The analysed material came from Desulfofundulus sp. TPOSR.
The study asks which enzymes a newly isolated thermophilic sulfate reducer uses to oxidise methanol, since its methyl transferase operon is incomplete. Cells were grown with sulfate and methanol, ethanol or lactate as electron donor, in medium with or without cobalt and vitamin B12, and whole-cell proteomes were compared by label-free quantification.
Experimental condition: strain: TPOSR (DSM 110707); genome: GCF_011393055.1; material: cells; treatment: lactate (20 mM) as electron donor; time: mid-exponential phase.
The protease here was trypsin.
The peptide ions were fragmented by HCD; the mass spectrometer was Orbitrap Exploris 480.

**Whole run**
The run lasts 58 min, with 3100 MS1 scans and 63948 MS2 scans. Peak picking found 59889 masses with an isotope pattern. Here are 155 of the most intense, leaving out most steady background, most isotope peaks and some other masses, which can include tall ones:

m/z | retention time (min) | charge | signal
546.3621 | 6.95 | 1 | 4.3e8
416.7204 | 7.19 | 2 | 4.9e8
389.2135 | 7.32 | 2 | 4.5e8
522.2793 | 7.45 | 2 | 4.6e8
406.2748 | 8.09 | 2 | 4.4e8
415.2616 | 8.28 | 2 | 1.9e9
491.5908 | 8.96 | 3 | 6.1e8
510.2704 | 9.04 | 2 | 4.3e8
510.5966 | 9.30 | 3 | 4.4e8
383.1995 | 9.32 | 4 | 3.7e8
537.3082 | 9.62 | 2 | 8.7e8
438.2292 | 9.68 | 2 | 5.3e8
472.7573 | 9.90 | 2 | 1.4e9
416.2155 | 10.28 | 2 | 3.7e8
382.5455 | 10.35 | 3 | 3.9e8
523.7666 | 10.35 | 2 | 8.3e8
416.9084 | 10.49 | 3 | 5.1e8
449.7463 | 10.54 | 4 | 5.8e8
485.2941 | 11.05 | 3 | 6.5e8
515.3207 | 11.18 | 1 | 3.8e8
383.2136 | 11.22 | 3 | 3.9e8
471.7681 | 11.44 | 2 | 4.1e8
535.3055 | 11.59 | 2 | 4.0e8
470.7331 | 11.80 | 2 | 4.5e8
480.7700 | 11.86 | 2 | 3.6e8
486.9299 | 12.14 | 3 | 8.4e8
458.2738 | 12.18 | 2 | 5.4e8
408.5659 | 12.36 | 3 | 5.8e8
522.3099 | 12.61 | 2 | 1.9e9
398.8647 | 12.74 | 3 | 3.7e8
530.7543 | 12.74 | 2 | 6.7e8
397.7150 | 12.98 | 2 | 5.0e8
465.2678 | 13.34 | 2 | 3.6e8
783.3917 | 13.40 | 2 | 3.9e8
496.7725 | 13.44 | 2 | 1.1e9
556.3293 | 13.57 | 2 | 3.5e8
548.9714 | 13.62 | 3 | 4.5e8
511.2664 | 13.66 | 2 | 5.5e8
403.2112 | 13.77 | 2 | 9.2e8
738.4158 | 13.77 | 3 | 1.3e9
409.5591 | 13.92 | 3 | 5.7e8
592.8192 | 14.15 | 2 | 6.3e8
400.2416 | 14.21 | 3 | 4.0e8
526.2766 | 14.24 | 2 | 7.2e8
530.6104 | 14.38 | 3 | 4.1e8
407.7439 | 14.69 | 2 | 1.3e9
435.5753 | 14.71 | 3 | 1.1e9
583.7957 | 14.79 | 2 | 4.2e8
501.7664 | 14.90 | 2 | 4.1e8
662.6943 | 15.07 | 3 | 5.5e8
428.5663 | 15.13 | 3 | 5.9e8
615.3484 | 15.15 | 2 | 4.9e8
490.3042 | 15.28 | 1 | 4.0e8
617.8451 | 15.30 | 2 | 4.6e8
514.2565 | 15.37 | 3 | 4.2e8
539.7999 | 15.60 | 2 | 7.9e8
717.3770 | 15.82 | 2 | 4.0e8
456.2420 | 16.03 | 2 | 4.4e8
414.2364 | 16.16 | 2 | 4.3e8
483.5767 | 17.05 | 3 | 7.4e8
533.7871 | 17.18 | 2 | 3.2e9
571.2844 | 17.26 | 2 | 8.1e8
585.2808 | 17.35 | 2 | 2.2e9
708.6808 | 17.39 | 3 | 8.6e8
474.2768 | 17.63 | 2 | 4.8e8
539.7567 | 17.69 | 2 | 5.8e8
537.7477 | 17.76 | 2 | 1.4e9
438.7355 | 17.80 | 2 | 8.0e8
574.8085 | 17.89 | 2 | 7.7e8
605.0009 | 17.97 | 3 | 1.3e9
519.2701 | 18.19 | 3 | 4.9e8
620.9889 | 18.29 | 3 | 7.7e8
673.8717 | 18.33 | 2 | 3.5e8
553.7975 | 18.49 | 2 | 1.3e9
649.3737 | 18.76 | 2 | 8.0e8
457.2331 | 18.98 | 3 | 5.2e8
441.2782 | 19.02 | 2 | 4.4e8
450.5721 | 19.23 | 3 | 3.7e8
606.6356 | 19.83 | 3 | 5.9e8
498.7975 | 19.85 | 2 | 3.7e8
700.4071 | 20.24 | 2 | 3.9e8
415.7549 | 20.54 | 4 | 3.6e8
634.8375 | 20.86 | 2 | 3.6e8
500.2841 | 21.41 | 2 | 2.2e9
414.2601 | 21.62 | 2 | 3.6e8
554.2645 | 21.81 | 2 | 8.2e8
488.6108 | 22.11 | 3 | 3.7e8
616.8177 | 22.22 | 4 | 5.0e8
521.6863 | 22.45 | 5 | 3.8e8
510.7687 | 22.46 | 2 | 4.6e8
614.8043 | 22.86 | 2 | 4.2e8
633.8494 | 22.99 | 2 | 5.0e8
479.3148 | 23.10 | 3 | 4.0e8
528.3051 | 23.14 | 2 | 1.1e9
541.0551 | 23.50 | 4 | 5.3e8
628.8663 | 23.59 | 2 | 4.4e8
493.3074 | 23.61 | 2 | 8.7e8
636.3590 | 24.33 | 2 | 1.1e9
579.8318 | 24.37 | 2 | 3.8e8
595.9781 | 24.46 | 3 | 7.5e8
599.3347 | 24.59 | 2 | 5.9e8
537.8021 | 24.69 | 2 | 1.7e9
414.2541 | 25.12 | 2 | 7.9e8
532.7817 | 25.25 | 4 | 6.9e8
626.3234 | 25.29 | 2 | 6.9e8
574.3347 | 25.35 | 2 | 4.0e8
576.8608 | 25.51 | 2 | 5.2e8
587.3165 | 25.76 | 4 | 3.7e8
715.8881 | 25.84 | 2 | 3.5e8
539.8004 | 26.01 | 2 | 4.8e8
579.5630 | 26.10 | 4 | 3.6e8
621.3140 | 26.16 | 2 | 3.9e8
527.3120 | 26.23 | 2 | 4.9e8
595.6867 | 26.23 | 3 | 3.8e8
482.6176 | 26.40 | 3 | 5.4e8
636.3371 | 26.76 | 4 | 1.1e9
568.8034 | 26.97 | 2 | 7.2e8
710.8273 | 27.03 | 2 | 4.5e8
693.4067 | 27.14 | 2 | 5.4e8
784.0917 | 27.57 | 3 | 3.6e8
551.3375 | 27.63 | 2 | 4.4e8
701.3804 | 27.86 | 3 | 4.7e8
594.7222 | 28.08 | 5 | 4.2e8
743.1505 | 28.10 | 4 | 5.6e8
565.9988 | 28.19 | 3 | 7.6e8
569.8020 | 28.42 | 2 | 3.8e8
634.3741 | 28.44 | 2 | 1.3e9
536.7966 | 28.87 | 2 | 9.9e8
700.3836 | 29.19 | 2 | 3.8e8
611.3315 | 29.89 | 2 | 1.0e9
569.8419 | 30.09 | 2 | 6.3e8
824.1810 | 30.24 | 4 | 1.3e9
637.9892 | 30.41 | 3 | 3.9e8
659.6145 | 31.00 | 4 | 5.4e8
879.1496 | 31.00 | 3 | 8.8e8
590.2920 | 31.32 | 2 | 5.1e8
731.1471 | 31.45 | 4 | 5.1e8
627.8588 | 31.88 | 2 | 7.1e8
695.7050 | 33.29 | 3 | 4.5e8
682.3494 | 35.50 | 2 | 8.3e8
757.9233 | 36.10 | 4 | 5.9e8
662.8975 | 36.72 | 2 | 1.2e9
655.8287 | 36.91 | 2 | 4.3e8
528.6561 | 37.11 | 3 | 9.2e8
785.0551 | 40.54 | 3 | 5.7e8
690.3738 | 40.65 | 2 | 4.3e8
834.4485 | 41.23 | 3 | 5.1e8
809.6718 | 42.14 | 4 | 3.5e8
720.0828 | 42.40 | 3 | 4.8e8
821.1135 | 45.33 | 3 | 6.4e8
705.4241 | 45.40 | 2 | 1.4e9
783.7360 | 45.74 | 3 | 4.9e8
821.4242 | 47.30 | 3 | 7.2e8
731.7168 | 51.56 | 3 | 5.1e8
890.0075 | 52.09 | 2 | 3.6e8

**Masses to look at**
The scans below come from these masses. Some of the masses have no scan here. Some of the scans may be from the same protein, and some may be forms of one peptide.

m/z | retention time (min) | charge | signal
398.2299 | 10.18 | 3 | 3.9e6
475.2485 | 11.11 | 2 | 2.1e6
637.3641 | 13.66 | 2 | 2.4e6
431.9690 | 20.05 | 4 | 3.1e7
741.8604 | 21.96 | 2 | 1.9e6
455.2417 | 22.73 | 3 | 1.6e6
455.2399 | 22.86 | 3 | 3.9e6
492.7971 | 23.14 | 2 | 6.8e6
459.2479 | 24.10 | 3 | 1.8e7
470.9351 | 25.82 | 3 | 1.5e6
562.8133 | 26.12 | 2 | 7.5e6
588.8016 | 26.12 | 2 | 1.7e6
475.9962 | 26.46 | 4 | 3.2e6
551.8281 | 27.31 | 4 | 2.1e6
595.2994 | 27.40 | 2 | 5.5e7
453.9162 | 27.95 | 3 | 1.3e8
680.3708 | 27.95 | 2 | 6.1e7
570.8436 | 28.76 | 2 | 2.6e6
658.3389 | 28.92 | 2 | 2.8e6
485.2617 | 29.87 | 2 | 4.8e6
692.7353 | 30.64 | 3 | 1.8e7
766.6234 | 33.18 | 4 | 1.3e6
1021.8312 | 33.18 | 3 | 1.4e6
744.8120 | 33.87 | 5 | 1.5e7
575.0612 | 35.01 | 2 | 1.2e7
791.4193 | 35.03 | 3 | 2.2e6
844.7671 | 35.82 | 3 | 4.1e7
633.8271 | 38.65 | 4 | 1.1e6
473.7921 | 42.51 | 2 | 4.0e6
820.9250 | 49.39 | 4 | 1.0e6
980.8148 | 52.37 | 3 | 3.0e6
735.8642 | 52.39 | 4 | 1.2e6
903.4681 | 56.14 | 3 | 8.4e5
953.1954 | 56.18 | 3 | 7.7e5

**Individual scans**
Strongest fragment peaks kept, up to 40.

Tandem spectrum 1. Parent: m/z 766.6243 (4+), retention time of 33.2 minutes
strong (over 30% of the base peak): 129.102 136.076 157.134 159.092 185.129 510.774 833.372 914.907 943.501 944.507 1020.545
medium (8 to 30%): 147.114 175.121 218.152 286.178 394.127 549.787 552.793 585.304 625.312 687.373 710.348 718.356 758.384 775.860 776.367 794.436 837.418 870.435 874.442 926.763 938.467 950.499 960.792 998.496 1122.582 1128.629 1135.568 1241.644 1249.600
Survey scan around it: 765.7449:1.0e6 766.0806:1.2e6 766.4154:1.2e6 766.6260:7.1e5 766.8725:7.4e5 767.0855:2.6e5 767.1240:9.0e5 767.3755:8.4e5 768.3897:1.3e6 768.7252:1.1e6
Identified fragments:
| m/z | ion |
|---|---|
| 129.102 | y1-18 |
| 136.076 | Imm-Y |
| 147.114 | y1 |
| 157.134 | a2 |
| 159.092 | Imm-W |
| 185.129 | b2 |
| 218.152 | y2 |
| 286.178 | b3 |
| 394.127 | internal-YDD |
| 510.774 | y9^2+ |
| 552.793 | b10-18^2+ |
| 625.312 | y11^2+ |
| 718.356 | y12^2+ |
| 775.860 | y13^2+ |
| 776.367 | y13^2+ iso1 |
| 794.436 | y7 |
| 833.372 | y14^2+ |
| 914.907 | y15^2+ |
| 926.763 | y23^3+ |
| 1020.545 | y9 |
| 1122.582 | b10 |
| 1135.568 | y10 |
| 1249.600 | y11 |
Leading candidate: IATPLRDPEEIYDDWNDPEVDKAYAK (0.99)
From: Uncharacterized protein (SAMN02745219_01215, A0A1M6EJ20, Desulfofundulus thermosubterraneus)

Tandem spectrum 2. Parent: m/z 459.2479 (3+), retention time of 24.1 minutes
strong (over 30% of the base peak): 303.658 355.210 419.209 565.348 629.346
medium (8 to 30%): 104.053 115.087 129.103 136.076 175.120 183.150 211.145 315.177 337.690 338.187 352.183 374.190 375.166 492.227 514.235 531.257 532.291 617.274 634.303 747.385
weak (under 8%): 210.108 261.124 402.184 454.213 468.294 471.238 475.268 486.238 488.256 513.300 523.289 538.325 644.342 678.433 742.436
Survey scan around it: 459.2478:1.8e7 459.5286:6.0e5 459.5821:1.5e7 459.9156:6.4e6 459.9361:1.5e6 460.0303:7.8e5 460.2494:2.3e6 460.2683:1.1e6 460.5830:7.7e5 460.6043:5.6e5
Identified fragments:
| m/z | ion |
|---|---|
| 104.053 | Imm-M |
| 136.076 | Imm-Y |
| 175.120 | y1 |
| 183.150 | internal-LP-28 |
| 210.108 | y3^2+ |
| 211.145 | internal-LP |
| 261.124 | internal-PY |
| 315.177 | y5^2+ |
| 355.210 | y3-64 |
| 374.190 | b3 |
| 375.166 | internal-NPY |
| 402.184 | y3-17 |
| 419.209 | y3 |
| 454.213 | b4-17 |
| 468.294 | y4-64 |
| 471.238 | b4 |
| 532.291 | y4 |
| 565.348 | y5-64 |
| 617.274 | b5-17 |
| 629.346 | y5 |
| 634.303 | b5 |
| 678.433 | y6-64 |
| 742.436 | y6 |
| 747.385 | b6 |
Leading candidate: MKNPYLPLPM(+15.99)R (0.99)
From: NAD(P)H-flavin reductase (SAMN02745219_00969, A0A1M6DM10, Desulfofundulus thermosubterraneus)

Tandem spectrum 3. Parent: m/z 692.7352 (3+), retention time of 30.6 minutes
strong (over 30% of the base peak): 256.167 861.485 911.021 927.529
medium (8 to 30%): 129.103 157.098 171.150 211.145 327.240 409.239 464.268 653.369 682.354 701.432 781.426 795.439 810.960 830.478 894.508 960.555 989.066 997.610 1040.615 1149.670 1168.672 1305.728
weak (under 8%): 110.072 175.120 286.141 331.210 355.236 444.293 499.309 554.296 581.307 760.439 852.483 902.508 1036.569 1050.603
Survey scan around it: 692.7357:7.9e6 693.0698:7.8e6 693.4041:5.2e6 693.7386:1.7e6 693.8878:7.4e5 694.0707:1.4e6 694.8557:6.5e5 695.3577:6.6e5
Identified fragments:
| m/z | ion |
|---|---|
| 110.072 | Imm-H |
| 129.103 | a2 |
| 157.098 | b2 |
| 175.120 | y1 |
| 211.145 | internal-LP |
| 256.167 | b3 |
| 327.240 | a4 |
| 331.210 | y3 |
| 355.236 | b4 |
| 444.293 | y4 |
| 464.268 | y9^2+ |
| 653.369 | y12^2+ |
| 701.432 | y7 |
| 760.439 | y14^2+ |
| 810.960 | y15^2+ |
| 830.478 | y8 |
| 852.483 | y16-18^2+ |
| 861.485 | y16^2+ |
| 902.508 | y17-17^2+ |
| 911.021 | y17^2+ |
| 927.529 | y9 |
| 960.555 | y18^2+ |
| 989.066 | y19^2+ |
| 1040.615 | y10 |
| 1149.670 | b11 |
| 1168.672 | y11 |
| 1305.728 | y12 |
Leading candidate: VGVVTTTLHQLPEGTVLGVR (0.99)
From: NAD(P)H-flavin reductase (SAMN02745219_00969, A0A1M6DM10, Desulfofundulus thermosubterraneus)

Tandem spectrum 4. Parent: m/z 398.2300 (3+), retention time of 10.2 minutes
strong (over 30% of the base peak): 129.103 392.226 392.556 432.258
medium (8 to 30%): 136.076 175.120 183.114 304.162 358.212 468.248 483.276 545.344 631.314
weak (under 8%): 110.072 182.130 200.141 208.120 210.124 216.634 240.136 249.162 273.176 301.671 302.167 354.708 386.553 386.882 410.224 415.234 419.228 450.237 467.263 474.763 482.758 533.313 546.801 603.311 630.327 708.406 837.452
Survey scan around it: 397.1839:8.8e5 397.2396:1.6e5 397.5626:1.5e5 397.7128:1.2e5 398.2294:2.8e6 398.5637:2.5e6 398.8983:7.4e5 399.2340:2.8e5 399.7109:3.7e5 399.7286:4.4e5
Identified fragments:
| m/z | ion |
|---|---|
| 136.076 | Imm-Y |
| 175.120 | y1 |
| 200.141 | a2 |
| 208.120 | y3-17^2+ |
| 210.124 | b2-18 |
| 216.634 | y3^2+ |
| 273.176 | y4^2+ |
| 304.162 | y2 |
| 354.708 | y5^2+ |
| 392.226 | precursor-18^3+ |
| 392.556 | precursor-17^3+ |
| 410.224 | y6-18^2+ |
| 415.234 | y3-17 |
| 419.228 | y6^2+ |
| 432.258 | y3 |
| 467.263 | b4-18 |
| 468.248 | b4-17 |
| 474.763 | y7-17^2+ |
| 483.276 | y7^2+ |
| 545.344 | y4 |
| 630.327 | b5-18 |
| 631.314 | b5-17 |
| 708.406 | y5 |
| 837.452 | y6 |
Leading candidate: QVKEYLKER (0.99)
From: Imidazole glycerol phosphate synthase subunit HisF (hisF, A0A1M6IUI9, Desulfofundulus thermosubterraneus)

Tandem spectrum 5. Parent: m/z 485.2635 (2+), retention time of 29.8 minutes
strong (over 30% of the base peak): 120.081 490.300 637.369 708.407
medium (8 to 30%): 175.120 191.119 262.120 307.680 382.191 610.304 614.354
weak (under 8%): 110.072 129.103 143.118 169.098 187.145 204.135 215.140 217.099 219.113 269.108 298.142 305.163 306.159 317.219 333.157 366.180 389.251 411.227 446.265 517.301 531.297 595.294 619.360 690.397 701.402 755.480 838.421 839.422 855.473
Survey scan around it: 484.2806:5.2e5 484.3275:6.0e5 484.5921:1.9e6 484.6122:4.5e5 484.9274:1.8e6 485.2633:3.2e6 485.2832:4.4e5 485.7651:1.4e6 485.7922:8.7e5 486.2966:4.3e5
Identified fragments:
| m/z | ion |
|---|---|
| 120.081 | Imm-F |
| 175.120 | y1 |
| 187.145 | internal-TL-28 |
| 191.119 | internal-FA-28 |
| 215.140 | internal-TL |
| 219.113 | internal-FA |
| 262.120 | b3 |
| 305.163 | a4 |
| 333.157 | b4 |
| 366.180 | internal-FAF |
| 389.251 | y3 |
| 490.300 | y4 |
| 619.360 | y5-18 |
| 637.369 | y5 |
| 690.397 | y6-18 |
| 708.407 | y6 |
| 855.473 | y7 |
Leading candidate: GGFAFTTLR (0.99)
From: NAD(P)H-flavin reductase (SAMN02745219_00969, A0A1M6DM10, Desulfofundulus thermosubterraneus)

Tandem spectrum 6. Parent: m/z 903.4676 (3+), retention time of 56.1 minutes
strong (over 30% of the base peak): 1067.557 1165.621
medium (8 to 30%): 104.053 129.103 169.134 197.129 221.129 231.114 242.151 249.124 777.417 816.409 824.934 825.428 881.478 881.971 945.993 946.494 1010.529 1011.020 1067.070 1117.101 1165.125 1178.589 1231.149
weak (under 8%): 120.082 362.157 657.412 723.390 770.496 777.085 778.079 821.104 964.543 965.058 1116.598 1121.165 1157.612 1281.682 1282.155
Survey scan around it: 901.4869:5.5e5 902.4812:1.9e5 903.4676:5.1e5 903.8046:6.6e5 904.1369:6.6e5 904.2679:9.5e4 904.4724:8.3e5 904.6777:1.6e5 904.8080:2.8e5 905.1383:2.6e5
Identified fragments:
| m/z | ion |
|---|---|
| 104.053 | Imm-M |
| 120.082 | Imm-F |
| 221.129 | a2 |
| 231.114 | b2-18 |
| 249.124 | b2 |
| 362.157 | b3-18 |
| 777.085 | y20^3+ |
| 816.409 | y14-17^2+ |
| 824.934 | y14^2+ |
| 881.478 | y15^2+ |
| 945.993 | y16^2+ |
| 946.494 | y16^2+ iso1 |
| 1010.529 | y17^2+ |
| 1067.070 | y18^2+ |
| 1116.598 | y19^2+ |
| 1165.125 | y20^2+ |
Leading candidate: FTMPVLEELGFSPERIIMSLENR (0.90)
From: a variant or close relative of NAD(P)H-flavin reductase (SAMN02745219_00969, A0A1M6DM10, Desulfofundulus thermosubterraneus)

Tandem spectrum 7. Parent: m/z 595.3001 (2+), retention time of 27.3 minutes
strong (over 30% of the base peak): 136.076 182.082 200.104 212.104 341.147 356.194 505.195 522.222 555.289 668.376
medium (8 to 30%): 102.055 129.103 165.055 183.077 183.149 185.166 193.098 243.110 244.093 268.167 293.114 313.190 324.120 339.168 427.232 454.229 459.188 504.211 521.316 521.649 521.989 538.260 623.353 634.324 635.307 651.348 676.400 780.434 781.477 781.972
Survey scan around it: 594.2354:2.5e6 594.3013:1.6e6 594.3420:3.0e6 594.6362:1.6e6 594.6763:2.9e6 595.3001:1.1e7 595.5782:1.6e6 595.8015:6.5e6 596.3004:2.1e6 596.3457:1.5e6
Identified fragments:
| m/z | ion |
|---|---|
| 102.055 | Imm-E |
| 136.076 | Imm-Y |
| 182.082 | y1 |
| 183.077 | b2-17 |
| 200.104 | b2 |
| 212.104 | internal-PN |
| 243.110 | internal-NQ |
| 244.093 | internal-NE |
| 293.114 | y2-18 |
| 313.190 | b3 |
| 341.147 | internal-PNE |
| 356.194 | internal-QLN |
| 427.232 | b4 |
| 454.229 | internal-LPNE |
| 504.211 | y4-18 |
| 505.195 | y4-17 |
| 522.222 | y4 |
| 538.260 | b5-17 |
| 555.289 | b5 |
| 635.307 | y5 |
| 651.348 | b6-17 |
| 668.376 | b6 |
Leading candidate: AQLNQLPNEY (0.99)
From: NAD(P)H-flavin reductase (SAMN02745219_00969, A0A1M6DM10, Desulfofundulus thermosubterraneus)

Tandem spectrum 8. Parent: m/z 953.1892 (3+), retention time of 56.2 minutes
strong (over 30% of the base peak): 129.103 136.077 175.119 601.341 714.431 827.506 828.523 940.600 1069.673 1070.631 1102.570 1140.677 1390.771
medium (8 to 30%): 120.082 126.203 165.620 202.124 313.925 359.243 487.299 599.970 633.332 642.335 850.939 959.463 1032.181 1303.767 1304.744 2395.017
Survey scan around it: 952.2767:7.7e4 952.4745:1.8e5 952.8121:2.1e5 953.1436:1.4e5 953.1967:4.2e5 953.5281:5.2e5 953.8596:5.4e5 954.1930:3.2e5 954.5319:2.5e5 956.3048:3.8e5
Identified fragments:
| m/z | ion |
|---|---|
| 120.082 | Imm-F |
| 136.077 | Imm-Y |
| 175.119 | y1 |
| 359.243 | y3 |
| 487.299 | y4 |
| 601.341 | y5 |
| 633.332 | b11-18^2+ |
| 642.335 | b11^2+ |
| 714.431 | y6 |
| 827.506 | y7 |
| 850.939 | b15-17^2+ |
| 940.600 | y8 |
| 959.463 | b17^2+ |
| 1140.677 | y10 |
| 1390.771 | y12 |
Leading candidate: LFKETYEGTITALSYAEILLNQAIR (0.90)
From: Acetyl-CoA synthase (SAMN02745219_00984, A0A1M6DNG1, Desulfofundulus thermosubterraneus)

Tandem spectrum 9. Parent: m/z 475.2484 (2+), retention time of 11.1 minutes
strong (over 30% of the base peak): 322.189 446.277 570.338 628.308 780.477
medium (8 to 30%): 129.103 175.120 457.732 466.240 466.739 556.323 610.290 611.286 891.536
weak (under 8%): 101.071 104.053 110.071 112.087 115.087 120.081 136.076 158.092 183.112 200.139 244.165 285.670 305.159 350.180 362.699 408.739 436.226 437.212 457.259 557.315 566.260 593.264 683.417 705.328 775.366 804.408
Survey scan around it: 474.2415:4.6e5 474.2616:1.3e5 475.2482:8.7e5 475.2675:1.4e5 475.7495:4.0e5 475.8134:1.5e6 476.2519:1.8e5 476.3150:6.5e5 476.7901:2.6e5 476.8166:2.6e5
Identified fragments:
| m/z | ion |
|---|---|
| 101.071 | a1 |
| 112.087 | Imm-R-17 |
| 120.081 | Imm-F |
| 158.092 | y1-17 |
| 175.120 | y1 |
| 200.139 | a2 |
| 305.159 | y2-17 |
| 322.189 | y2 |
| 437.212 | y3 |
| 466.240 | precursor-18^2+ |
| 466.739 | precursor-17^2+ |
| 566.260 | y4 |
| 610.290 | b5-18 |
| 611.286 | b5-17 |
| 628.308 | b5 |
| 705.328 | y5-17 |
| 775.366 | b6 |
| 804.408 | y6-17 |
Leading candidate: QVREDFR (0.98)
From: Acetyl-CoA synthase (SAMN02745219_00984, A0A1M6DNG1, Desulfofundulus thermosubterraneus)

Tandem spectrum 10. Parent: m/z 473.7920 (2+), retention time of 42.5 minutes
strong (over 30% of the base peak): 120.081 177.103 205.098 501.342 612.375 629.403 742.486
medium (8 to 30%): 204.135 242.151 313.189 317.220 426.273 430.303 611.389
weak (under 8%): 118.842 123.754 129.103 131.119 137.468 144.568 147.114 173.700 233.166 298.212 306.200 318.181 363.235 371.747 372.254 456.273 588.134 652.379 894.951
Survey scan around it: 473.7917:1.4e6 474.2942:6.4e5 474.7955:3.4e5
Identified fragments:
| m/z | ion |
|---|---|
| 120.081 | Imm-F |
| 129.103 | y1-18 |
| 147.114 | y1 |
| 177.103 | a2 |
| 204.135 | y2 |
| 205.098 | b2 |
| 242.151 | internal-LQ |
| 298.212 | internal-ALL |
| 313.189 | internal-LQA |
| 317.220 | y3 |
| 318.181 | b3 |
| 363.235 | y7-17^2+ |
| 371.747 | y7^2+ |
| 426.273 | internal-LQAL |
| 430.303 | y4 |
| 501.342 | y5 |
| 612.375 | y6-17 |
| 629.403 | y6 |
| 742.486 | y7 |
Leading candidate: GFLQALLGK (0.99)
From: protein-tyrosine-phosphatase (GFC01_08155, A0A6N7IRP6, Desulfofundulus thermobenzoicus)

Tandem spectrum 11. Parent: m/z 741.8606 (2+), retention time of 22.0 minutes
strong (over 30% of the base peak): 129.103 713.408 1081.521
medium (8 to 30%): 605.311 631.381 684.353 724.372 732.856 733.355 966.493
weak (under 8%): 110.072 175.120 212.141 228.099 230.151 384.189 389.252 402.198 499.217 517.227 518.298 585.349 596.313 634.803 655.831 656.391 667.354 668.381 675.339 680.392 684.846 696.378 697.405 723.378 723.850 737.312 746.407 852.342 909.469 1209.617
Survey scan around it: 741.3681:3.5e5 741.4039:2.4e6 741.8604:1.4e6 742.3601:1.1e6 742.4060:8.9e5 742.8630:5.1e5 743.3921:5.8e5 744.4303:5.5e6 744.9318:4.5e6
Identified fragments:
| m/z | ion |
|---|---|
| 175.120 | y1 |
| 212.141 | internal-TK-18 |
| 230.151 | internal-TK |
| 384.189 | b4-18 |
| 389.252 | y3 |
| 402.198 | b4 |
| 499.217 | b5-18 |
| 517.227 | b5 |
| 518.298 | y4 |
| 605.311 | y10^2+ |
| 631.381 | y5 |
| 655.831 | y11^2+ |
| 675.339 | y12-18^2+ |
| 684.353 | y12^2+ |
| 732.856 | precursor-18^2+ |
| 733.355 | precursor-18^2+ iso1 |
| 737.312 | b7 |
| 746.407 | y6 |
| 852.342 | b8 |
| 909.469 | y7 |
| 966.493 | y8 |
| 1081.521 | y9 |
| 1209.617 | y10 |
Leading candidate: DGTKDGYDLELTR (0.99)
From: Imidazole glycerol phosphate synthase subunit HisF (hisF, A0A1M6IUI9, Desulfofundulus thermosubterraneus)

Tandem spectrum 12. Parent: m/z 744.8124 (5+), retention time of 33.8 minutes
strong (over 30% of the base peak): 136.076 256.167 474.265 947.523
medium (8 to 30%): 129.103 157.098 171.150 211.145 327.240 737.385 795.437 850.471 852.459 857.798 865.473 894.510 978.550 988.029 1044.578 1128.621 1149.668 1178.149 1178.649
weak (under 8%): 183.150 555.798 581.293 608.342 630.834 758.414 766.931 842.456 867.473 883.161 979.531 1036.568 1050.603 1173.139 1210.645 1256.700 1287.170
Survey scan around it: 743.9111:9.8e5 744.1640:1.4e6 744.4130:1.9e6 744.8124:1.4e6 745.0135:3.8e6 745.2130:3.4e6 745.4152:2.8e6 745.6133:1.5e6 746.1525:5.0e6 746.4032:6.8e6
Relative to scan 3, this peptide measures about 1643.84 Da heavier. The peaks in common include scan 3's b2, b3 and b11.
Identified fragments:
| m/z | ion |
|---|---|
| 129.103 | a2 |
| 136.076 | Imm-Y |
| 157.098 | b2 |
| 183.150 | internal-LP-28 |
| 211.145 | internal-LP |
| 256.167 | b3 |
| 474.265 | y8^2+ |
| 555.798 | y9^2+ |
| 608.342 | y5 |
| 737.385 | y6 |
| 758.414 | b15-18^2+ |
| 850.471 | y7 |
| 857.798 | y24^3+ |
| 947.523 | y8 |
| 988.029 | y18^2+ |
| 1044.578 | y19^2+ |
| 1149.668 | b11 |
| 1173.139 | y22^2+ |
Leading candidate: VGVVTTTLHQLPEGTVLGVRGPLGNNYPIEEFKGK (0.90)
From: NAD(P)H-flavin reductase (SAMN02745219_00969, A0A1M6DM10, Desulfofundulus thermosubterraneus)

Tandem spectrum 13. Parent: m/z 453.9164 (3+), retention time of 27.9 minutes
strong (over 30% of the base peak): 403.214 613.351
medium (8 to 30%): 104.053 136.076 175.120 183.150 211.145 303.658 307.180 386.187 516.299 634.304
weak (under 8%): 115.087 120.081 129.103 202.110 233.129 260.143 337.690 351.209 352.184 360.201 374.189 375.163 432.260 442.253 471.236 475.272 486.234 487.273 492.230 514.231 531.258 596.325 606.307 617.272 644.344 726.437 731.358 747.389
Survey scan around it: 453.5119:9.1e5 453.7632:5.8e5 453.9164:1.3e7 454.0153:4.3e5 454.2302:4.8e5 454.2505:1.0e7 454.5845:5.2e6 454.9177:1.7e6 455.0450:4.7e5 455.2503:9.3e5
Against scan 2, the neutral mass is about 15.99 Da lighter. The peaks in common include scan 2's b3, b4, b5, b6 and y1. Moved by the same mass, divided by the ion's charge: that scan's y3 to 403.214, y3^2+ to 202.110, y4 to 516.299, y5 to 613.351, y5^2+ to 307.180.
Identified fragments:
| m/z | ion |
|---|---|
| 104.053 | Imm-M |
| 136.076 | Imm-Y |
| 175.120 | y1 |
| 183.150 | internal-LP-28 |
| 202.110 | y3^2+ |
| 211.145 | internal-LP |
| 260.143 | b2 |
| 307.180 | y5^2+ |
| 374.189 | b3 |
| 386.187 | y3-17 |
| 403.214 | y3 |
| 471.236 | b4 |
| 516.299 | y4 |
| 596.325 | y5-17 |
| 606.307 | a5 |
| 613.351 | y5 |
| 617.272 | b5-17 |
| 634.304 | b5 |
| 726.437 | y6 |
| 747.389 | b6 |
Leading candidate: MKNPYLPLPMR (0.99)
From: NAD(P)H-flavin reductase (SAMN02745219_00969, A0A1M6DM10, Desulfofundulus thermosubterraneus)

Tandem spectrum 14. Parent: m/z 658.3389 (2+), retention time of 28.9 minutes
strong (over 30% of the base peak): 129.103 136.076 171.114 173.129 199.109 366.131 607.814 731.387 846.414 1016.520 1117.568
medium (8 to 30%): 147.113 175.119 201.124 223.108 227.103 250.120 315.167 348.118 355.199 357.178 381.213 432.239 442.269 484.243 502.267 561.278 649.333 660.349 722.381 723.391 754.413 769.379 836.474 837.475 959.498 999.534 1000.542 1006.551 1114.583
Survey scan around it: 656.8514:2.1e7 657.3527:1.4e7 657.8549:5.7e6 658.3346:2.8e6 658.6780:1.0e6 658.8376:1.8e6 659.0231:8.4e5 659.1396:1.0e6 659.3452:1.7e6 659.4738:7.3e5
Identified fragments:
| m/z | ion |
|---|---|
| 171.114 | a2 |
| 175.119 | y1 |
| 199.109 | b2 |
| 357.178 | b4 |
| 432.239 | y3 |
| 484.243 | internal-PTGID |
| 561.278 | y4 |
| 607.814 | y11^2+ |
| 649.333 | precursor-18^2+ |
| 660.349 | y5 |
| 731.387 | y6 |
| 846.414 | y7 |
| 959.498 | y8 |
| 1016.520 | y9 |
| 1117.568 | y10 |
Leading candidate: TPTGIDAVEWAR (0.99)
From: Imidazole glycerol phosphate synthase subunit HisF (hisF, A0A1M6IUI9, Desulfofundulus thermosubterraneus)

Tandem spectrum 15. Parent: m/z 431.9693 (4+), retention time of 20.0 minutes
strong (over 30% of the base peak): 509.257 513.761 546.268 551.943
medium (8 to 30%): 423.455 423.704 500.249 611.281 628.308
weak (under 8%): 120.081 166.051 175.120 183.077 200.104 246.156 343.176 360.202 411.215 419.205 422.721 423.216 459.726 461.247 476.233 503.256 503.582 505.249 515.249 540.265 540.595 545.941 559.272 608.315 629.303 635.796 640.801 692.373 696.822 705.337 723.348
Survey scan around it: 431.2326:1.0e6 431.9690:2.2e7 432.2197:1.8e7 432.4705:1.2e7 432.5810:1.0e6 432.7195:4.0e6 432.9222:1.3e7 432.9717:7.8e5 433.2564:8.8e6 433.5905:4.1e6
Identified fragments:
| m/z | ion |
|---|---|
| 120.081 | Imm-F |
| 175.120 | y1 |
| 183.077 | b2-17 |
| 200.104 | b2 |
| 246.156 | y2 |
| 343.176 | y3-17 |
| 360.202 | y3 |
| 419.205 | internal-DFR |
| 423.704 | b7^2+ |
| 461.247 | y4 |
| 476.233 | y11^3+ |
| 500.249 | internal-VRED |
| 505.249 | y8-17^2+ |
| 509.257 | y12^3+ |
| 513.761 | y8^2+ |
| 551.943 | y13^3+ |
| 559.272 | b9^2+ |
| 608.315 | y5 |
| 635.796 | y10^2+ |
| 705.337 | y6-18 |
| 723.348 | y6 |
Leading candidate: AQVREDFRDFTNAR (0.99)
From: Acetyl-CoA synthase (SAMN02745219_00984, A0A1M6DNG1, Desulfofundulus thermosubterraneus)

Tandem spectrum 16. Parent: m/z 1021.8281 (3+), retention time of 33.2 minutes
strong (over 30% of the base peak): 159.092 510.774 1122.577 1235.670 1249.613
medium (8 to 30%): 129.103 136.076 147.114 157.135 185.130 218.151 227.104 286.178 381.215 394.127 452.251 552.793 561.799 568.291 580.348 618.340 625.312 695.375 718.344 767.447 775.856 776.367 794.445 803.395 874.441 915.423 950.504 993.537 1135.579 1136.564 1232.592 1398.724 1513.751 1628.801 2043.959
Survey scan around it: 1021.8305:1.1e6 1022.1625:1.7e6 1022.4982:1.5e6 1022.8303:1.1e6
Same neutral mass as scan 1, at another charge and at about the same time. The peaks in common include that scan's y2, y7, y9^2+, y10, y11, y11^2+, y12^2+ and y13^2+.
Identified fragments:
| m/z | ion |
|---|---|
| 129.103 | y1-18 |
| 136.076 | Imm-Y |
| 147.114 | y1 |
| 157.135 | a2 |
| 159.092 | Imm-W |
| 185.130 | b2 |
| 218.151 | y2 |
| 227.104 | internal-PE |
| 286.178 | b3 |
| 381.215 | y3 |
| 394.127 | internal-YDD |
| 452.251 | y4 |
| 510.774 | y9^2+ |
| 552.793 | b10-18^2+ |
| 561.799 | b10^2+ |
| 568.291 | y10^2+ |
| 580.348 | y5 |
| 618.340 | b11^2+ |
| 625.312 | y11^2+ |
| 695.375 | y6 |
| 718.344 | y12^2+ |
| 767.447 | b7 |
| 775.856 | y13^2+ |
| 794.445 | y7 |
| 993.537 | b9 |
| 1122.577 | b10 |
| 1135.579 | y10 |
| 1232.592 | y11-17 |
| 1235.670 | b11 |
| 1249.613 | y11 |
| 1398.724 | b12 |
| 1513.751 | b13 |
| 1628.801 | b14 |
| 2043.959 | b17 |
Leading candidate: IATPLRDPEEIYDDWNDPEVDKAYAK (0.99)
From: Uncharacterized protein (SAMN02745219_01215, A0A1M6EJ20, Desulfofundulus thermosubterraneus)

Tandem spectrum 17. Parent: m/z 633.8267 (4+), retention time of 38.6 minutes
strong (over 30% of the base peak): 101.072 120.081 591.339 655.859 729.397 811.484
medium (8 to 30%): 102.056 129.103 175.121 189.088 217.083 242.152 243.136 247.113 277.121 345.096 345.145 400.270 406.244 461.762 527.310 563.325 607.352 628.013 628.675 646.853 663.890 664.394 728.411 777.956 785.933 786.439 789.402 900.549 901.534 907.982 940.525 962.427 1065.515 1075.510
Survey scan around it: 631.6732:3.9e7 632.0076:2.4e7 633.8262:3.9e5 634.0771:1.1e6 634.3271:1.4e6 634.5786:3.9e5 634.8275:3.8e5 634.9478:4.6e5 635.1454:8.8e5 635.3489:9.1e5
Identified fragments:
| m/z | ion |
|---|---|
| 101.072 | Imm-Q |
| 102.056 | Imm-E |
| 120.081 | Imm-F |
| 175.121 | y1 |
| 189.088 | a2 |
| 217.083 | b2 |
| 242.152 | internal-QI |
| 243.136 | internal-IE |
| 277.121 | internal-FE |
| 345.145 | b3 |
| 400.270 | y3 |
| 406.244 | y7^2+ |
| 461.762 | y8-18^2+ |
| 527.310 | y9^2+ |
| 591.339 | y11^2+ |
| 646.853 | y12-18^2+ |
| 655.859 | y12^2+ |
| 729.397 | y13^2+ |
| 785.933 | y14^2+ |
| 786.439 | y14^2+ iso1 |
| 811.484 | y7 |
| 940.525 | y8 |
| 962.427 | b8 |
| 1075.510 | b9 |
Leading candidate: SEQINFDQIFEGAIEPGKEPKR (0.99)
From: Acetyl-CoA synthase (SAMN02745219_00984, A0A1M6DNG1, Desulfofundulus thermosubterraneus)

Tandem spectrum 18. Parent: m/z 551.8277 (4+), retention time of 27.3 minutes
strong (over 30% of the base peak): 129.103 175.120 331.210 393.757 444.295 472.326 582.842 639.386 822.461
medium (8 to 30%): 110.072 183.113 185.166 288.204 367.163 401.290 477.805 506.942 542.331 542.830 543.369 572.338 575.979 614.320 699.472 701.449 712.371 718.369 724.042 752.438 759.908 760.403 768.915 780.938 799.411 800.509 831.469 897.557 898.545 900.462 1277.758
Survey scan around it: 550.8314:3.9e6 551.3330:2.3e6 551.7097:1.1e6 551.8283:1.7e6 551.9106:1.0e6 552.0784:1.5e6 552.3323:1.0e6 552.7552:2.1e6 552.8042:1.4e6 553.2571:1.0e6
Against scan 3, this peptide measures about 128.10 Da heavier. Shared peaks include scan 3's y1, y3 and y4. Shifted by that mass: that scan's b11 to 1277.758 (b12 here).
Identified fragments:
| m/z | ion |
|---|---|
| 110.072 | Imm-H |
| 175.120 | y1 |
| 331.210 | y3 |
| 444.295 | y4 |
| 543.369 | y5 |
| 582.842 | b11^2+ |
| 639.386 | b12^2+ |
| 752.438 | b14^2+ |
| 780.938 | b15^2+ |
| 822.461 | b16-18^2+ |
| 831.469 | b16^2+ |
| 1277.758 | b12 |
Leading candidate: KVGVVTTTLHQLPEGTVLGVR (0.90)
From: NAD(P)H-flavin reductase (SAMN02745219_00969, A0A1M6DM10, Desulfofundulus thermosubterraneus)

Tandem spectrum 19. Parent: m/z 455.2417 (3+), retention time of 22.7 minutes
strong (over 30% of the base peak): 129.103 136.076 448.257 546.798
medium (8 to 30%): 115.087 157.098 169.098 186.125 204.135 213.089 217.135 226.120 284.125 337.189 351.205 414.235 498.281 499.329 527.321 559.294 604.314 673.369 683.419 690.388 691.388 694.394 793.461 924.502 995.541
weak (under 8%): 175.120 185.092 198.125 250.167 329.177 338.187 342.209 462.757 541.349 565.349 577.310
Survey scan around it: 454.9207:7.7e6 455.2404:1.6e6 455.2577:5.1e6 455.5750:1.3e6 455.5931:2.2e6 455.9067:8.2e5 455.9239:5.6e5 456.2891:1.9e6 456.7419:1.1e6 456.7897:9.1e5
Identified fragments:
| m/z | ion |
|---|---|
| 129.103 | a2 |
| 136.076 | Imm-Y |
| 157.098 | b2 |
| 169.098 | internal-PA |
| 175.120 | y1 |
| 185.092 | internal-DP-28 |
| 213.089 | internal-DP |
| 284.125 | internal-DPA |
| 338.187 | y2 |
| 462.757 | y7^2+ |
| 546.798 | y9^2+ |
| 565.349 | y4 |
| 604.314 | y10^2+ |
| 694.394 | y5 |
| 793.461 | y6 |
| 924.502 | y7 |
| 995.541 | y8 |
Leading candidate: GVDPAMVEKVYR (0.99)
From: Prephenate dehydratase (SAMN02745219_00385, A0A1M6BC41, Desulfofundulus thermosubterraneus)
Another precursor seems to contribute: GKEVLYPQPFGK (3+), giving b2 186.125, y2 204.135, y3 351.205, b4 414.235, y4 448.257, b5 527.321, y6 673.369, b6 690.388

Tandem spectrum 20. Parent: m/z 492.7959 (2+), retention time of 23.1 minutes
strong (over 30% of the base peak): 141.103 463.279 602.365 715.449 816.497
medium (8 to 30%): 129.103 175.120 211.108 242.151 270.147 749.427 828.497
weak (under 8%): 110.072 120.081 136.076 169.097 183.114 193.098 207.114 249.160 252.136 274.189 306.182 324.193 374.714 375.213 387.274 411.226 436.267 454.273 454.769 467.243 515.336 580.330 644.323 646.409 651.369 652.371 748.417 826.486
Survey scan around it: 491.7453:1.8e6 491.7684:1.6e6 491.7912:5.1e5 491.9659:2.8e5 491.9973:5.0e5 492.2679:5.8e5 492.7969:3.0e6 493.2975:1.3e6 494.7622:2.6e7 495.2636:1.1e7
Identified fragments:
| m/z | ion |
|---|---|
| 141.103 | a2 |
| 169.097 | b2 |
| 175.120 | y1 |
| 242.151 | a3 |
| 252.136 | b3-18 |
| 270.147 | b3 |
| 387.274 | y3 |
| 515.336 | y4 |
| 602.365 | y5 |
| 715.449 | y6 |
| 816.497 | y7 |
Leading candidate: PATLSQVLR (0.99)
From: Selenide, water dikinase (selD, A0A6N7INQ9, Desulfofundulus thermobenzoicus)

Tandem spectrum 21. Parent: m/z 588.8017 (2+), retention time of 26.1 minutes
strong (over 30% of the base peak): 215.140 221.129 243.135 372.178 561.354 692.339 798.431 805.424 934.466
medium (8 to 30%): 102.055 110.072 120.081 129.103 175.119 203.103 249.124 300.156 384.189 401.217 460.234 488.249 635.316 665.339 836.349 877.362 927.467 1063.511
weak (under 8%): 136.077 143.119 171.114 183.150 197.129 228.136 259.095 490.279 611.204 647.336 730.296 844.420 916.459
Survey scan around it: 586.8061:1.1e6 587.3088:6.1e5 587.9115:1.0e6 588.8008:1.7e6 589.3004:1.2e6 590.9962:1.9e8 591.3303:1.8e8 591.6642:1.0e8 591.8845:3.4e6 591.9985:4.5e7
Identified fragments:
| m/z | ion |
|---|---|
| 102.055 | Imm-E |
| 120.081 | Imm-F |
| 143.119 | internal-LG-28 |
| 171.114 | internal-LG |
| 175.119 | y1 |
| 215.140 | a2 |
| 243.135 | b2 |
| 259.095 | internal-EE |
| 300.156 | internal-ELG |
| 372.178 | b3 |
| 384.189 | y3-17 |
| 401.217 | y3 |
| 488.249 | y4 |
| 635.316 | y5 |
| 692.339 | y6 |
| 805.424 | y7 |
| 916.459 | y8-18 |
| 934.466 | y8 |
| 1063.511 | y9 |
Leading candidate: LEELGFSPER (0.99)
From: a variant or close relative of NAD(P)H-flavin reductase (SAMN02745219_00969, A0A1M6DM10, Desulfofundulus thermosubterraneus)

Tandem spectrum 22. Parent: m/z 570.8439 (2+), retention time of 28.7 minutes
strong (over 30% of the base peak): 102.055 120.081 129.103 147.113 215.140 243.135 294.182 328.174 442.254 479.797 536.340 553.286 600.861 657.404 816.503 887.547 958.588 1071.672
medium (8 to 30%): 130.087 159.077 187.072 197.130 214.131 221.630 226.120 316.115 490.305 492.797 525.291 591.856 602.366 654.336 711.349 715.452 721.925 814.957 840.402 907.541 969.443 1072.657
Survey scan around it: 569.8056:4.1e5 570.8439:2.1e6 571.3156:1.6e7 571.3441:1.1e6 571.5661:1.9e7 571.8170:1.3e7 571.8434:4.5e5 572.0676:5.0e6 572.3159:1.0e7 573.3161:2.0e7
Relative to scan 20, this peptide measures about 156.10 Da heavier. Shared peaks include that scan's y5, y6 and y7.
Identified fragments:
| m/z | ion |
|---|---|
| 129.103 | a2 |
| 492.797 | y9^2+ |
| 602.366 | y5 |
| 715.452 | y6 |
| 816.503 | y7 |
| 887.547 | y8 |
Leading candidate: VGPATLSQVLR (0.99)
From: Selenide, water dikinase (selD, A0A6N7INQ9, Desulfofundulus thermobenzoicus)
Another precursor seems to contribute: GRNPQTGEEIEIAAARVPVFK (4+), giving y1 147.113, b2 214.131, y2 294.182, b3 328.174, y4 490.305, b5 553.286, b6 654.336, b8 840.402, y9 958.588, b9 969.443, y10 1071.672

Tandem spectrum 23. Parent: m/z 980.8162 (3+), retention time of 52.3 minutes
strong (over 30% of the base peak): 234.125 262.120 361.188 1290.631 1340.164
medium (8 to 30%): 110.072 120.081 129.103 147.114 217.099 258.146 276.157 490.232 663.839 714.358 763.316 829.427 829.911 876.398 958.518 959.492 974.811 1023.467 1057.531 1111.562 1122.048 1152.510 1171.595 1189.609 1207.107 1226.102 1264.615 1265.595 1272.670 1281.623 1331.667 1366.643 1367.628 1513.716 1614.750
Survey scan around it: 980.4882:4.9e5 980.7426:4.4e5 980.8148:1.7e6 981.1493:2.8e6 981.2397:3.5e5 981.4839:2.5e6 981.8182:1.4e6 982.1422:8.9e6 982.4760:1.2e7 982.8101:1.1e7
Identified fragments:
| m/z | ion |
|---|---|
| 110.072 | Imm-H |
| 120.081 | Imm-F |
| 129.103 | y1-18 |
| 147.114 | y1 |
| 234.125 | a2 |
| 258.146 | y2-18 |
| 262.120 | b2 |
| 276.157 | y2 |
| 361.188 | b3 |
| 490.232 | b4 |
| 663.839 | b11^2+ |
| 714.358 | b12^2+ |
| 763.316 | y6 |
| 829.427 | b14-18^2+ |
| 829.911 | b14-17^2+ |
| 876.398 | y7 |
| 959.492 | b16^2+ |
| 974.811 | precursor-18^3+ |
| 1023.467 | y8 |
| 1152.510 | y9 |
| 1171.595 | b10-18 |
| 1189.609 | b10 |
| 1226.102 | y20^2+ |
| 1265.595 | y10 |
| 1281.623 | y21-18^2+ |
| 1290.631 | y21^2+ |
| 1340.164 | y22^2+ |
| 1366.643 | y11 |
| 1513.716 | y12 |
| 1614.750 | y13 |
Leading candidate: NFVETEDKLIHTFTLEFLNEEDEK (0.99)
From: NAD(P)H-flavin reductase (SAMN02745219_00969, A0A1M6DM10, Desulfofundulus thermosubterraneus)

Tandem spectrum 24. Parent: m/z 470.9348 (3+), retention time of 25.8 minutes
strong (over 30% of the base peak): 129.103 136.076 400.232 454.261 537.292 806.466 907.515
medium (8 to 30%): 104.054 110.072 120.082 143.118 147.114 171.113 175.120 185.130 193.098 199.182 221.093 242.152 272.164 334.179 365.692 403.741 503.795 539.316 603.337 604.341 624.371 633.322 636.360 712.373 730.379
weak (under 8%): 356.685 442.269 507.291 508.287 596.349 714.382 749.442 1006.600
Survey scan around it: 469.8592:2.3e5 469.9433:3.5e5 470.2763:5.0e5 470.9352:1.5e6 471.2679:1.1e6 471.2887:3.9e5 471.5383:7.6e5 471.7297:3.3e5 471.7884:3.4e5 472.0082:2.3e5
Identified fragments:
| m/z | ion |
|---|---|
| 110.072 | Imm-H |
| 136.076 | Imm-Y |
| 143.118 | internal-GL-28 |
| 171.113 | internal-GL |
| 175.120 | y1 |
| 185.130 | internal-LA |
| 193.098 | a2 |
| 221.093 | b2 |
| 242.152 | internal-GLA |
| 272.164 | internal-AVT |
| 334.179 | b3 |
| 400.232 | y3 |
| 403.741 | y7^2+ |
| 454.261 | y8^2+ |
| 503.795 | y9^2+ |
| 537.292 | y4 |
| 539.316 | y10^2+ |
| 624.371 | y12^2+ |
| 636.360 | y5 |
| 749.442 | y6 |
| 806.466 | y7 |
| 907.515 | y8 |
Leading candidate: YGLAVTGLVHPQR (0.99)
From: Selenide, water dikinase (selD, A0A6N7INQ9, Desulfofundulus thermobenzoicus)

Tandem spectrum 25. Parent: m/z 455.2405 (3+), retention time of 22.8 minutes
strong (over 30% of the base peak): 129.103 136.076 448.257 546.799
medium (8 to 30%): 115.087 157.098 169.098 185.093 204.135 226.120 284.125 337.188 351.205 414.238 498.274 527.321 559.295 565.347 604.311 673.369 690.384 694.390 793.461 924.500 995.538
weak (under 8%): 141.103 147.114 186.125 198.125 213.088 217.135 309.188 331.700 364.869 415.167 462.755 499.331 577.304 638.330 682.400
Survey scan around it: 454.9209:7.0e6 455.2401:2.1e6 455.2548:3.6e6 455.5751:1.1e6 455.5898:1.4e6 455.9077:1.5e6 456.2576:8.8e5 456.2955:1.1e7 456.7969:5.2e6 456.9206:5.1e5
Same precursor as scan 19 and at about the same time. Recurring here: scan 19's y4, y5, y6, y7, y7^2+, y8, y9^2+ and y10^2+.
Identified fragments:
| m/z | ion |
|---|---|
| 129.103 | a2 |
| 136.076 | Imm-Y |
| 141.103 | internal-PA-28 |
| 157.098 | b2 |
| 169.098 | internal-PA |
| 185.093 | internal-DP-28 |
| 213.088 | internal-DP |
| 284.125 | internal-DPA |
| 364.869 | y9^3+ |
| 415.167 | internal-DPAM |
| 462.755 | y7^2+ |
| 498.274 | y8^2+ |
| 546.799 | y9^2+ |
| 565.347 | y4 |
| 604.311 | y10^2+ |
| 694.390 | y5 |
| 793.461 | y6 |
| 924.500 | y7 |
| 995.538 | y8 |
Leading candidate: GVDPAMVEKVYR (0.99)
From: Prephenate dehydratase (SAMN02745219_00385, A0A1M6BC41, Desulfofundulus thermosubterraneus)
Another precursor seems to contribute: GKEVLYPQPFGK (3+), giving y1 147.114, b2 186.125, y2 204.135, y3 351.205, b4 414.238, y4 448.257, b5 527.321, y6 673.369, b6 690.384

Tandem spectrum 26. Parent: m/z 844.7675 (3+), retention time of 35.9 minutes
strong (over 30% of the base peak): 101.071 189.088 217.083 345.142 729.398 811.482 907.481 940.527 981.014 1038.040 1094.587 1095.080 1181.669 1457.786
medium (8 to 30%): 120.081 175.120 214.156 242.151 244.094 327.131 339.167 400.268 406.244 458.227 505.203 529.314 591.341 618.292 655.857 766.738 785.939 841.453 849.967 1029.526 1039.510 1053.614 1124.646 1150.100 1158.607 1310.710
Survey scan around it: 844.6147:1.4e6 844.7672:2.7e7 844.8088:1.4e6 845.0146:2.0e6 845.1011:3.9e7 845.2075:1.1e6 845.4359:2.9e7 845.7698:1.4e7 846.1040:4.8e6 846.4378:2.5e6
Same neutral mass as scan 17, at another charge, but 3 min earlier. The peaks in common include scan 17's y3, y7, y7^2+, y8, y11^2+, y12^2+, y13^2+ and y14^2+.
Identified fragments:
| m/z | ion |
|---|---|
| 101.071 | Imm-Q |
| 120.081 | Imm-F |
| 175.120 | y1 |
| 189.088 | a2 |
| 214.156 | internal-QI-28 |
| 217.083 | b2 |
| 242.151 | internal-QI |
| 244.094 | internal-DQ |
| 327.131 | b3-18 |
| 345.142 | b3 |
| 400.268 | y3 |
| 406.244 | y7^2+ |
| 458.227 | b4 |
| 505.203 | internal-NFDQ |
| 529.314 | y4 |
| 591.341 | y11^2+ |
| 655.857 | y12^2+ |
| 729.398 | y13^2+ |
| 785.939 | y14^2+ |
| 811.482 | y7 |
| 841.453 | y15-17^2+ |
| 849.967 | y15^2+ |
| 907.481 | y16^2+ |
| 940.527 | y8 |
| 981.014 | y17^2+ |
| 1029.526 | y18-17^2+ |
| 1038.040 | y18^2+ |
| 1053.614 | y9 |
| 1094.587 | y19^2+ |
| 1095.080 | y19^2+ iso1 |
| 1124.646 | y10 |
| 1150.100 | y20-17^2+ |
| 1158.607 | y20^2+ |
| 1181.669 | y11 |
| 1310.710 | y12 |
| 1457.786 | y13 |
Leading candidate: SEQINFDQIFEGAIEPGKEPKR (0.99)
From: Acetyl-CoA synthase (SAMN02745219_00984, A0A1M6DNG1, Desulfofundulus thermosubterraneus)

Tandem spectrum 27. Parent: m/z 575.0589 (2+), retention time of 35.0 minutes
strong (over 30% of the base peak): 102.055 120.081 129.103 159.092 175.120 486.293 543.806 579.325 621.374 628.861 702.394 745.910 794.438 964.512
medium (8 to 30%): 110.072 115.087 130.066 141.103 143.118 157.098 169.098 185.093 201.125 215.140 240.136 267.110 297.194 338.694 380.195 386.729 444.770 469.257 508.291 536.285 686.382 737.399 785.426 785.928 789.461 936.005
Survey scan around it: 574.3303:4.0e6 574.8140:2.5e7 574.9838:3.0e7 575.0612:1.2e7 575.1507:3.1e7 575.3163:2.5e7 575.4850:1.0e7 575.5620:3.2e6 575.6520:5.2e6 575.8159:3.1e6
Identified fragments: none
Leading candidate: none found

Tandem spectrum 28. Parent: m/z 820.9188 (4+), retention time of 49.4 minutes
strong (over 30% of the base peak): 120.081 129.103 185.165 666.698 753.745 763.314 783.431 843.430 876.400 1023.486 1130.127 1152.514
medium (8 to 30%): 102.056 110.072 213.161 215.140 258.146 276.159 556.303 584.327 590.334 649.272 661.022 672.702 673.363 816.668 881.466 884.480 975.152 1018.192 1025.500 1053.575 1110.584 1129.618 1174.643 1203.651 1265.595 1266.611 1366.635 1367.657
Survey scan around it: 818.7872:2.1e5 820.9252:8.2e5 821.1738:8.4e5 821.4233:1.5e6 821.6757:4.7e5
Compared with scan 23, this peptide measures about 340.22 Da heavier. Shared peaks include that scan's y2, y6, y7, y9, y10 and y11. Moved by the same mass, divided by the ion's charge: that scan's b12^2+ to 884.480 (b15^2+ here), b16^2+ to 1129.618 (b19^2+ here).
Identified fragments:
| m/z | ion |
|---|---|
| 102.056 | Imm-E |
| 110.072 | Imm-H |
| 120.081 | Imm-F |
| 129.103 | y1-18 |
| 185.165 | a2 |
| 213.161 | b2 |
| 215.140 | internal-TL |
| 258.146 | y2-18 |
| 276.159 | y2 |
| 649.272 | y5 |
| 672.702 | b17^3+ |
| 763.314 | y6 |
| 816.668 | precursor-17^4+ |
| 876.400 | y7 |
| 884.480 | b15^2+ |
| 1129.618 | b19^2+ |
| 1130.127 | b19^2+ iso1 |
| 1152.514 | y9 |
| 1265.595 | y10 |
| 1366.635 | y11 |
Leading candidate: LVKNFVETEDKLIHTFTLEFLNEEDEK (0.90)
From: NAD(P)H-flavin reductase (SAMN02745219_00969, A0A1M6DM10, Desulfofundulus thermosubterraneus)

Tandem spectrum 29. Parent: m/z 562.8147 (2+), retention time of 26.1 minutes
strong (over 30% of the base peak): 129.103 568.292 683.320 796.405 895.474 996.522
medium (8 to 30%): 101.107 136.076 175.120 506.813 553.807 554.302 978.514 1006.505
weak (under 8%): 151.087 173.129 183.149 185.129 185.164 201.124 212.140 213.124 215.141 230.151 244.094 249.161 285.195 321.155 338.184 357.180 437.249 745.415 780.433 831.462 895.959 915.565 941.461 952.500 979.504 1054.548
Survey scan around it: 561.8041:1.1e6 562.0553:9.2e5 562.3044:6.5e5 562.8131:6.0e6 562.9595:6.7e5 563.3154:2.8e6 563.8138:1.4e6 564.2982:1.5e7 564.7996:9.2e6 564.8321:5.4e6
Identified fragments:
| m/z | ion |
|---|---|
| 101.107 | a1 |
| 136.076 | Imm-Y |
| 173.129 | internal-TV-28 |
| 175.120 | y1 |
| 201.124 | internal-TV |
| 212.140 | b2-18 |
| 213.124 | b2-17 |
| 230.151 | b2 |
| 321.155 | y2-17 |
| 338.184 | y2 |
| 437.249 | y3 |
| 553.807 | precursor-18^2+ |
| 554.302 | precursor-17^2+ |
| 568.292 | y4 |
| 683.320 | y5 |
| 796.405 | y6 |
| 895.474 | y7 |
| 978.514 | y8-18 |
| 979.504 | y8-17 |
| 996.522 | y8 |
Leading candidate: KTVLDMVYR (0.99)
From: Imidazole glycerol phosphate synthase subunit HisF (hisF, A0A1M6IUI9, Desulfofundulus thermosubterraneus)

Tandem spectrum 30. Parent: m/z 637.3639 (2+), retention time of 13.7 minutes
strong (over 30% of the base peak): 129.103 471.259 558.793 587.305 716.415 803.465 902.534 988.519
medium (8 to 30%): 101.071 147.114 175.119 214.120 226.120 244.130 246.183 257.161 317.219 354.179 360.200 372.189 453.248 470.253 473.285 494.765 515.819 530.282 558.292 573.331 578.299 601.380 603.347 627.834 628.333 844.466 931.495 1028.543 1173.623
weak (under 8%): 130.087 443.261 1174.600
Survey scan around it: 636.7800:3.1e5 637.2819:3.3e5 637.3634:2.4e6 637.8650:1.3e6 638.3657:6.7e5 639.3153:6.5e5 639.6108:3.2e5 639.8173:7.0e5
Identified fragments:
| m/z | ion |
|---|---|
| 101.071 | a2 |
| 129.103 | y1-18 |
| 130.087 | y1-17 |
| 147.114 | y1 |
| 244.130 | internal-DK |
| 246.183 | y2 |
| 317.219 | y3 |
| 354.179 | b4-18 |
| 372.189 | b4 |
| 443.261 | y9-17^2+ |
| 453.248 | b5-18 |
| 470.253 | b10-18^2+ |
| 471.259 | b5 |
| 515.819 | y10^2+ |
| 558.292 | b6 |
| 573.331 | y11^2+ |
| 603.347 | y6 |
| 803.465 | y8 |
| 902.534 | y9 |
| 1028.543 | b11 |
Leading candidate: GADKVSINTAAVK (0.99)
From: Imidazole glycerol phosphate synthase subunit HisF (hisF, A0A1M6IUI9, Desulfofundulus thermosubterraneus)

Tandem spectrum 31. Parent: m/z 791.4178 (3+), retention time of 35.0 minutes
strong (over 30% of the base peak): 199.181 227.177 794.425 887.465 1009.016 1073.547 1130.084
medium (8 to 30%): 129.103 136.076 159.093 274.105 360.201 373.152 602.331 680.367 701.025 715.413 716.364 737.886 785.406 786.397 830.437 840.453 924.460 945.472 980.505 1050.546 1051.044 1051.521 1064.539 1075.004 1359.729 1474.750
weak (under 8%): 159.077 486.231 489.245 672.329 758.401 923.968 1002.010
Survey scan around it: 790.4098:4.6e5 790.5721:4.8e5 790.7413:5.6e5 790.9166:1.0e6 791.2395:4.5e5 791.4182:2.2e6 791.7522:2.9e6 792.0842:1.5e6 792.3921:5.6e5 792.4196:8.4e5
Identified fragments:
| m/z | ion |
|---|---|
| 159.077 | internal-TG |
| 159.093 | Imm-W |
| 199.181 | a2 |
| 227.177 | b2 |
| 274.105 | internal-DTG |
| 360.201 | y3 |
| 373.152 | internal-EGW |
| 489.245 | y4 |
| 602.331 | y5 |
| 680.367 | y12^2+ |
| 715.413 | y6 |
| 737.886 | y13^2+ |
| 785.406 | b6 |
| 794.425 | y14^2+ |
| 830.437 | y7 |
| 887.465 | y15^2+ |
| 945.472 | y8 |
| 980.505 | y16^2+ |
| 1009.016 | y17^2+ |
| 1064.539 | y18-18^2+ |
| 1130.084 | y19^2+ |
| 1359.729 | y12 |
| 1474.750 | y13 |
Leading candidate: ILEGWWLDTGKKDDILEANR (0.99)
From: Glucose-1-phosphate thymidylyltransferase (SAMN02745219_01293, A0A1M6EVI1, Desulfofundulus thermosubterraneus)

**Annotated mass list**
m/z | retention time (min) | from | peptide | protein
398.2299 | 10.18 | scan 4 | QVKEYLKER | hisF
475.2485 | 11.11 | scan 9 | QVREDFR | Acetyl-CoA synthase (A0A1M6DNG1)
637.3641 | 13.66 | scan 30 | GADKVSINTAAVK | hisF
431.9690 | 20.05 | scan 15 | AQVREDFRDFTNAR | Acetyl-CoA synthase (A0A1M6DNG1)
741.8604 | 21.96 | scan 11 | DGTKDGYDLELTR | hisF
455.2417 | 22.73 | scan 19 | GVDPAMVEKVYR | Prephenate dehydratase (A0A1M6BC41)
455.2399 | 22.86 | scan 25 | GVDPAMVEKVYR | Prephenate dehydratase (A0A1M6BC41)
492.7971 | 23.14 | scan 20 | PATLSQVLR | selD
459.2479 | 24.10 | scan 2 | MKNPYLPLPM(+15.99)R | NAD(P)H-flavin reductase (A0A1M6DM10)
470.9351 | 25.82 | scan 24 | YGLAVTGLVHPQR | selD
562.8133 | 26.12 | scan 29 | KTVLDMVYR | hisF
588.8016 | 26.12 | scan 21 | LEELGFSPER | a variant or close relative of NAD(P)H-flavin reductase (A0A1M6DM10)
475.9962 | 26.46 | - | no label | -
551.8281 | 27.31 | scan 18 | KVGVVTTTLHQLPEGTVLGVR | NAD(P)H-flavin reductase (A0A1M6DM10)
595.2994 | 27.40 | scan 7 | AQLNQLPNEY | NAD(P)H-flavin reductase (A0A1M6DM10)
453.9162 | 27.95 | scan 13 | MKNPYLPLPMR | NAD(P)H-flavin reductase (A0A1M6DM10)
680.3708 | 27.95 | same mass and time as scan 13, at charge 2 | MKNPYLPLPMR | NAD(P)H-flavin reductase (A0A1M6DM10)
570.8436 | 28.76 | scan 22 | VGPATLSQVLR | selD
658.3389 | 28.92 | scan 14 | TPTGIDAVEWAR | hisF
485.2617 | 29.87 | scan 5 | GGFAFTTLR | NAD(P)H-flavin reductase (A0A1M6DM10)
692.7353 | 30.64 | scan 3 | VGVVTTTLHQLPEGTVLGVR | NAD(P)H-flavin reductase (A0A1M6DM10)
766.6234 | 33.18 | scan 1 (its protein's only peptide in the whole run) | IATPLRDPEEIYDDWNDPEVDKAYAK | Uncharacterized protein (A0A1M6EJ20) (rests on one peptide)
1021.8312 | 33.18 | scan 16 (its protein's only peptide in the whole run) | IATPLRDPEEIYDDWNDPEVDKAYAK | Uncharacterized protein (A0A1M6EJ20) (rests on one peptide)
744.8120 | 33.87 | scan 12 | VGVVTTTLHQLPEGTVLGVRGPLGNNYPIEEFKGK | NAD(P)H-flavin reductase (A0A1M6DM10)
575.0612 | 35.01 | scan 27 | no label | -
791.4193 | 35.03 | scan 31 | ILEGWWLDTGKKDDILEANR | Glucose-1-phosphate thymidylyltransferase (A0A1M6EVI1)
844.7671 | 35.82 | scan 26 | SEQINFDQIFEGAIEPGKEPKR | Acetyl-CoA synthase (A0A1M6DNG1)
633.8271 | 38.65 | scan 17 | SEQINFDQIFEGAIEPGKEPKR | Acetyl-CoA synthase (A0A1M6DNG1)
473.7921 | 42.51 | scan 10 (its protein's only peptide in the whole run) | GFLQALLGK | protein-tyrosine-phosphatase (A0A6N7IRP6) (rests on one peptide)
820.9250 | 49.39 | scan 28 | LVKNFVETEDKLIHTFTLEFLNEEDEK | NAD(P)H-flavin reductase (A0A1M6DM10)
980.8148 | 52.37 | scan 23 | NFVETEDKLIHTFTLEFLNEEDEK | NAD(P)H-flavin reductase (A0A1M6DM10)
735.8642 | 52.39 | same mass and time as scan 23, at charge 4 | NFVETEDKLIHTFTLEFLNEEDEK | NAD(P)H-flavin reductase (A0A1M6DM10)
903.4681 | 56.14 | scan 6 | FTMPVLEELGFSPERIIMSLENR | a variant or close relative of NAD(P)H-flavin reductase (A0A1M6DM10)
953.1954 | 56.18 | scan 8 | LFKETYEGTITALSYAEILLNQAIR | Acetyl-CoA synthase (A0A1M6DNG1)

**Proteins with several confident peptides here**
- Scans 2, 3, 5, 6, 7, 12, 13, 18, 21, 23 and 28: 10 peptides of NAD(P)H-flavin reductase (SAMN02745219_00969, A0A1M6DM10, Desulfofundulus thermosubterraneus) or of its close relatives.
- Scans 4, 11, 14, 29 and 30: 5 peptides of Imidazole glycerol phosphate synthase subunit HisF (hisF, A0A1M6IUI9, Desulfofundulus thermosubterraneus). These scans cover residues 60-68, 96-108, 148-159, 177-189 and 238-246 of its 254 residues.
- Scans 8, 9, 15, 17 and 26: 4 peptides of Acetyl-CoA synthase (SAMN02745219_00984, A0A1M6DNG1, Desulfofundulus thermosubterraneus). These scans cover residues 2-48 and 91-104 of its 145 residues.
- Scans 20, 22 and 24: 3 peptides of Selenide, water dikinase (selD, A0A6N7INQ9, Desulfofundulus thermobenzoicus). These scans cover residues 20-30 and 146-158 of its 346 residues.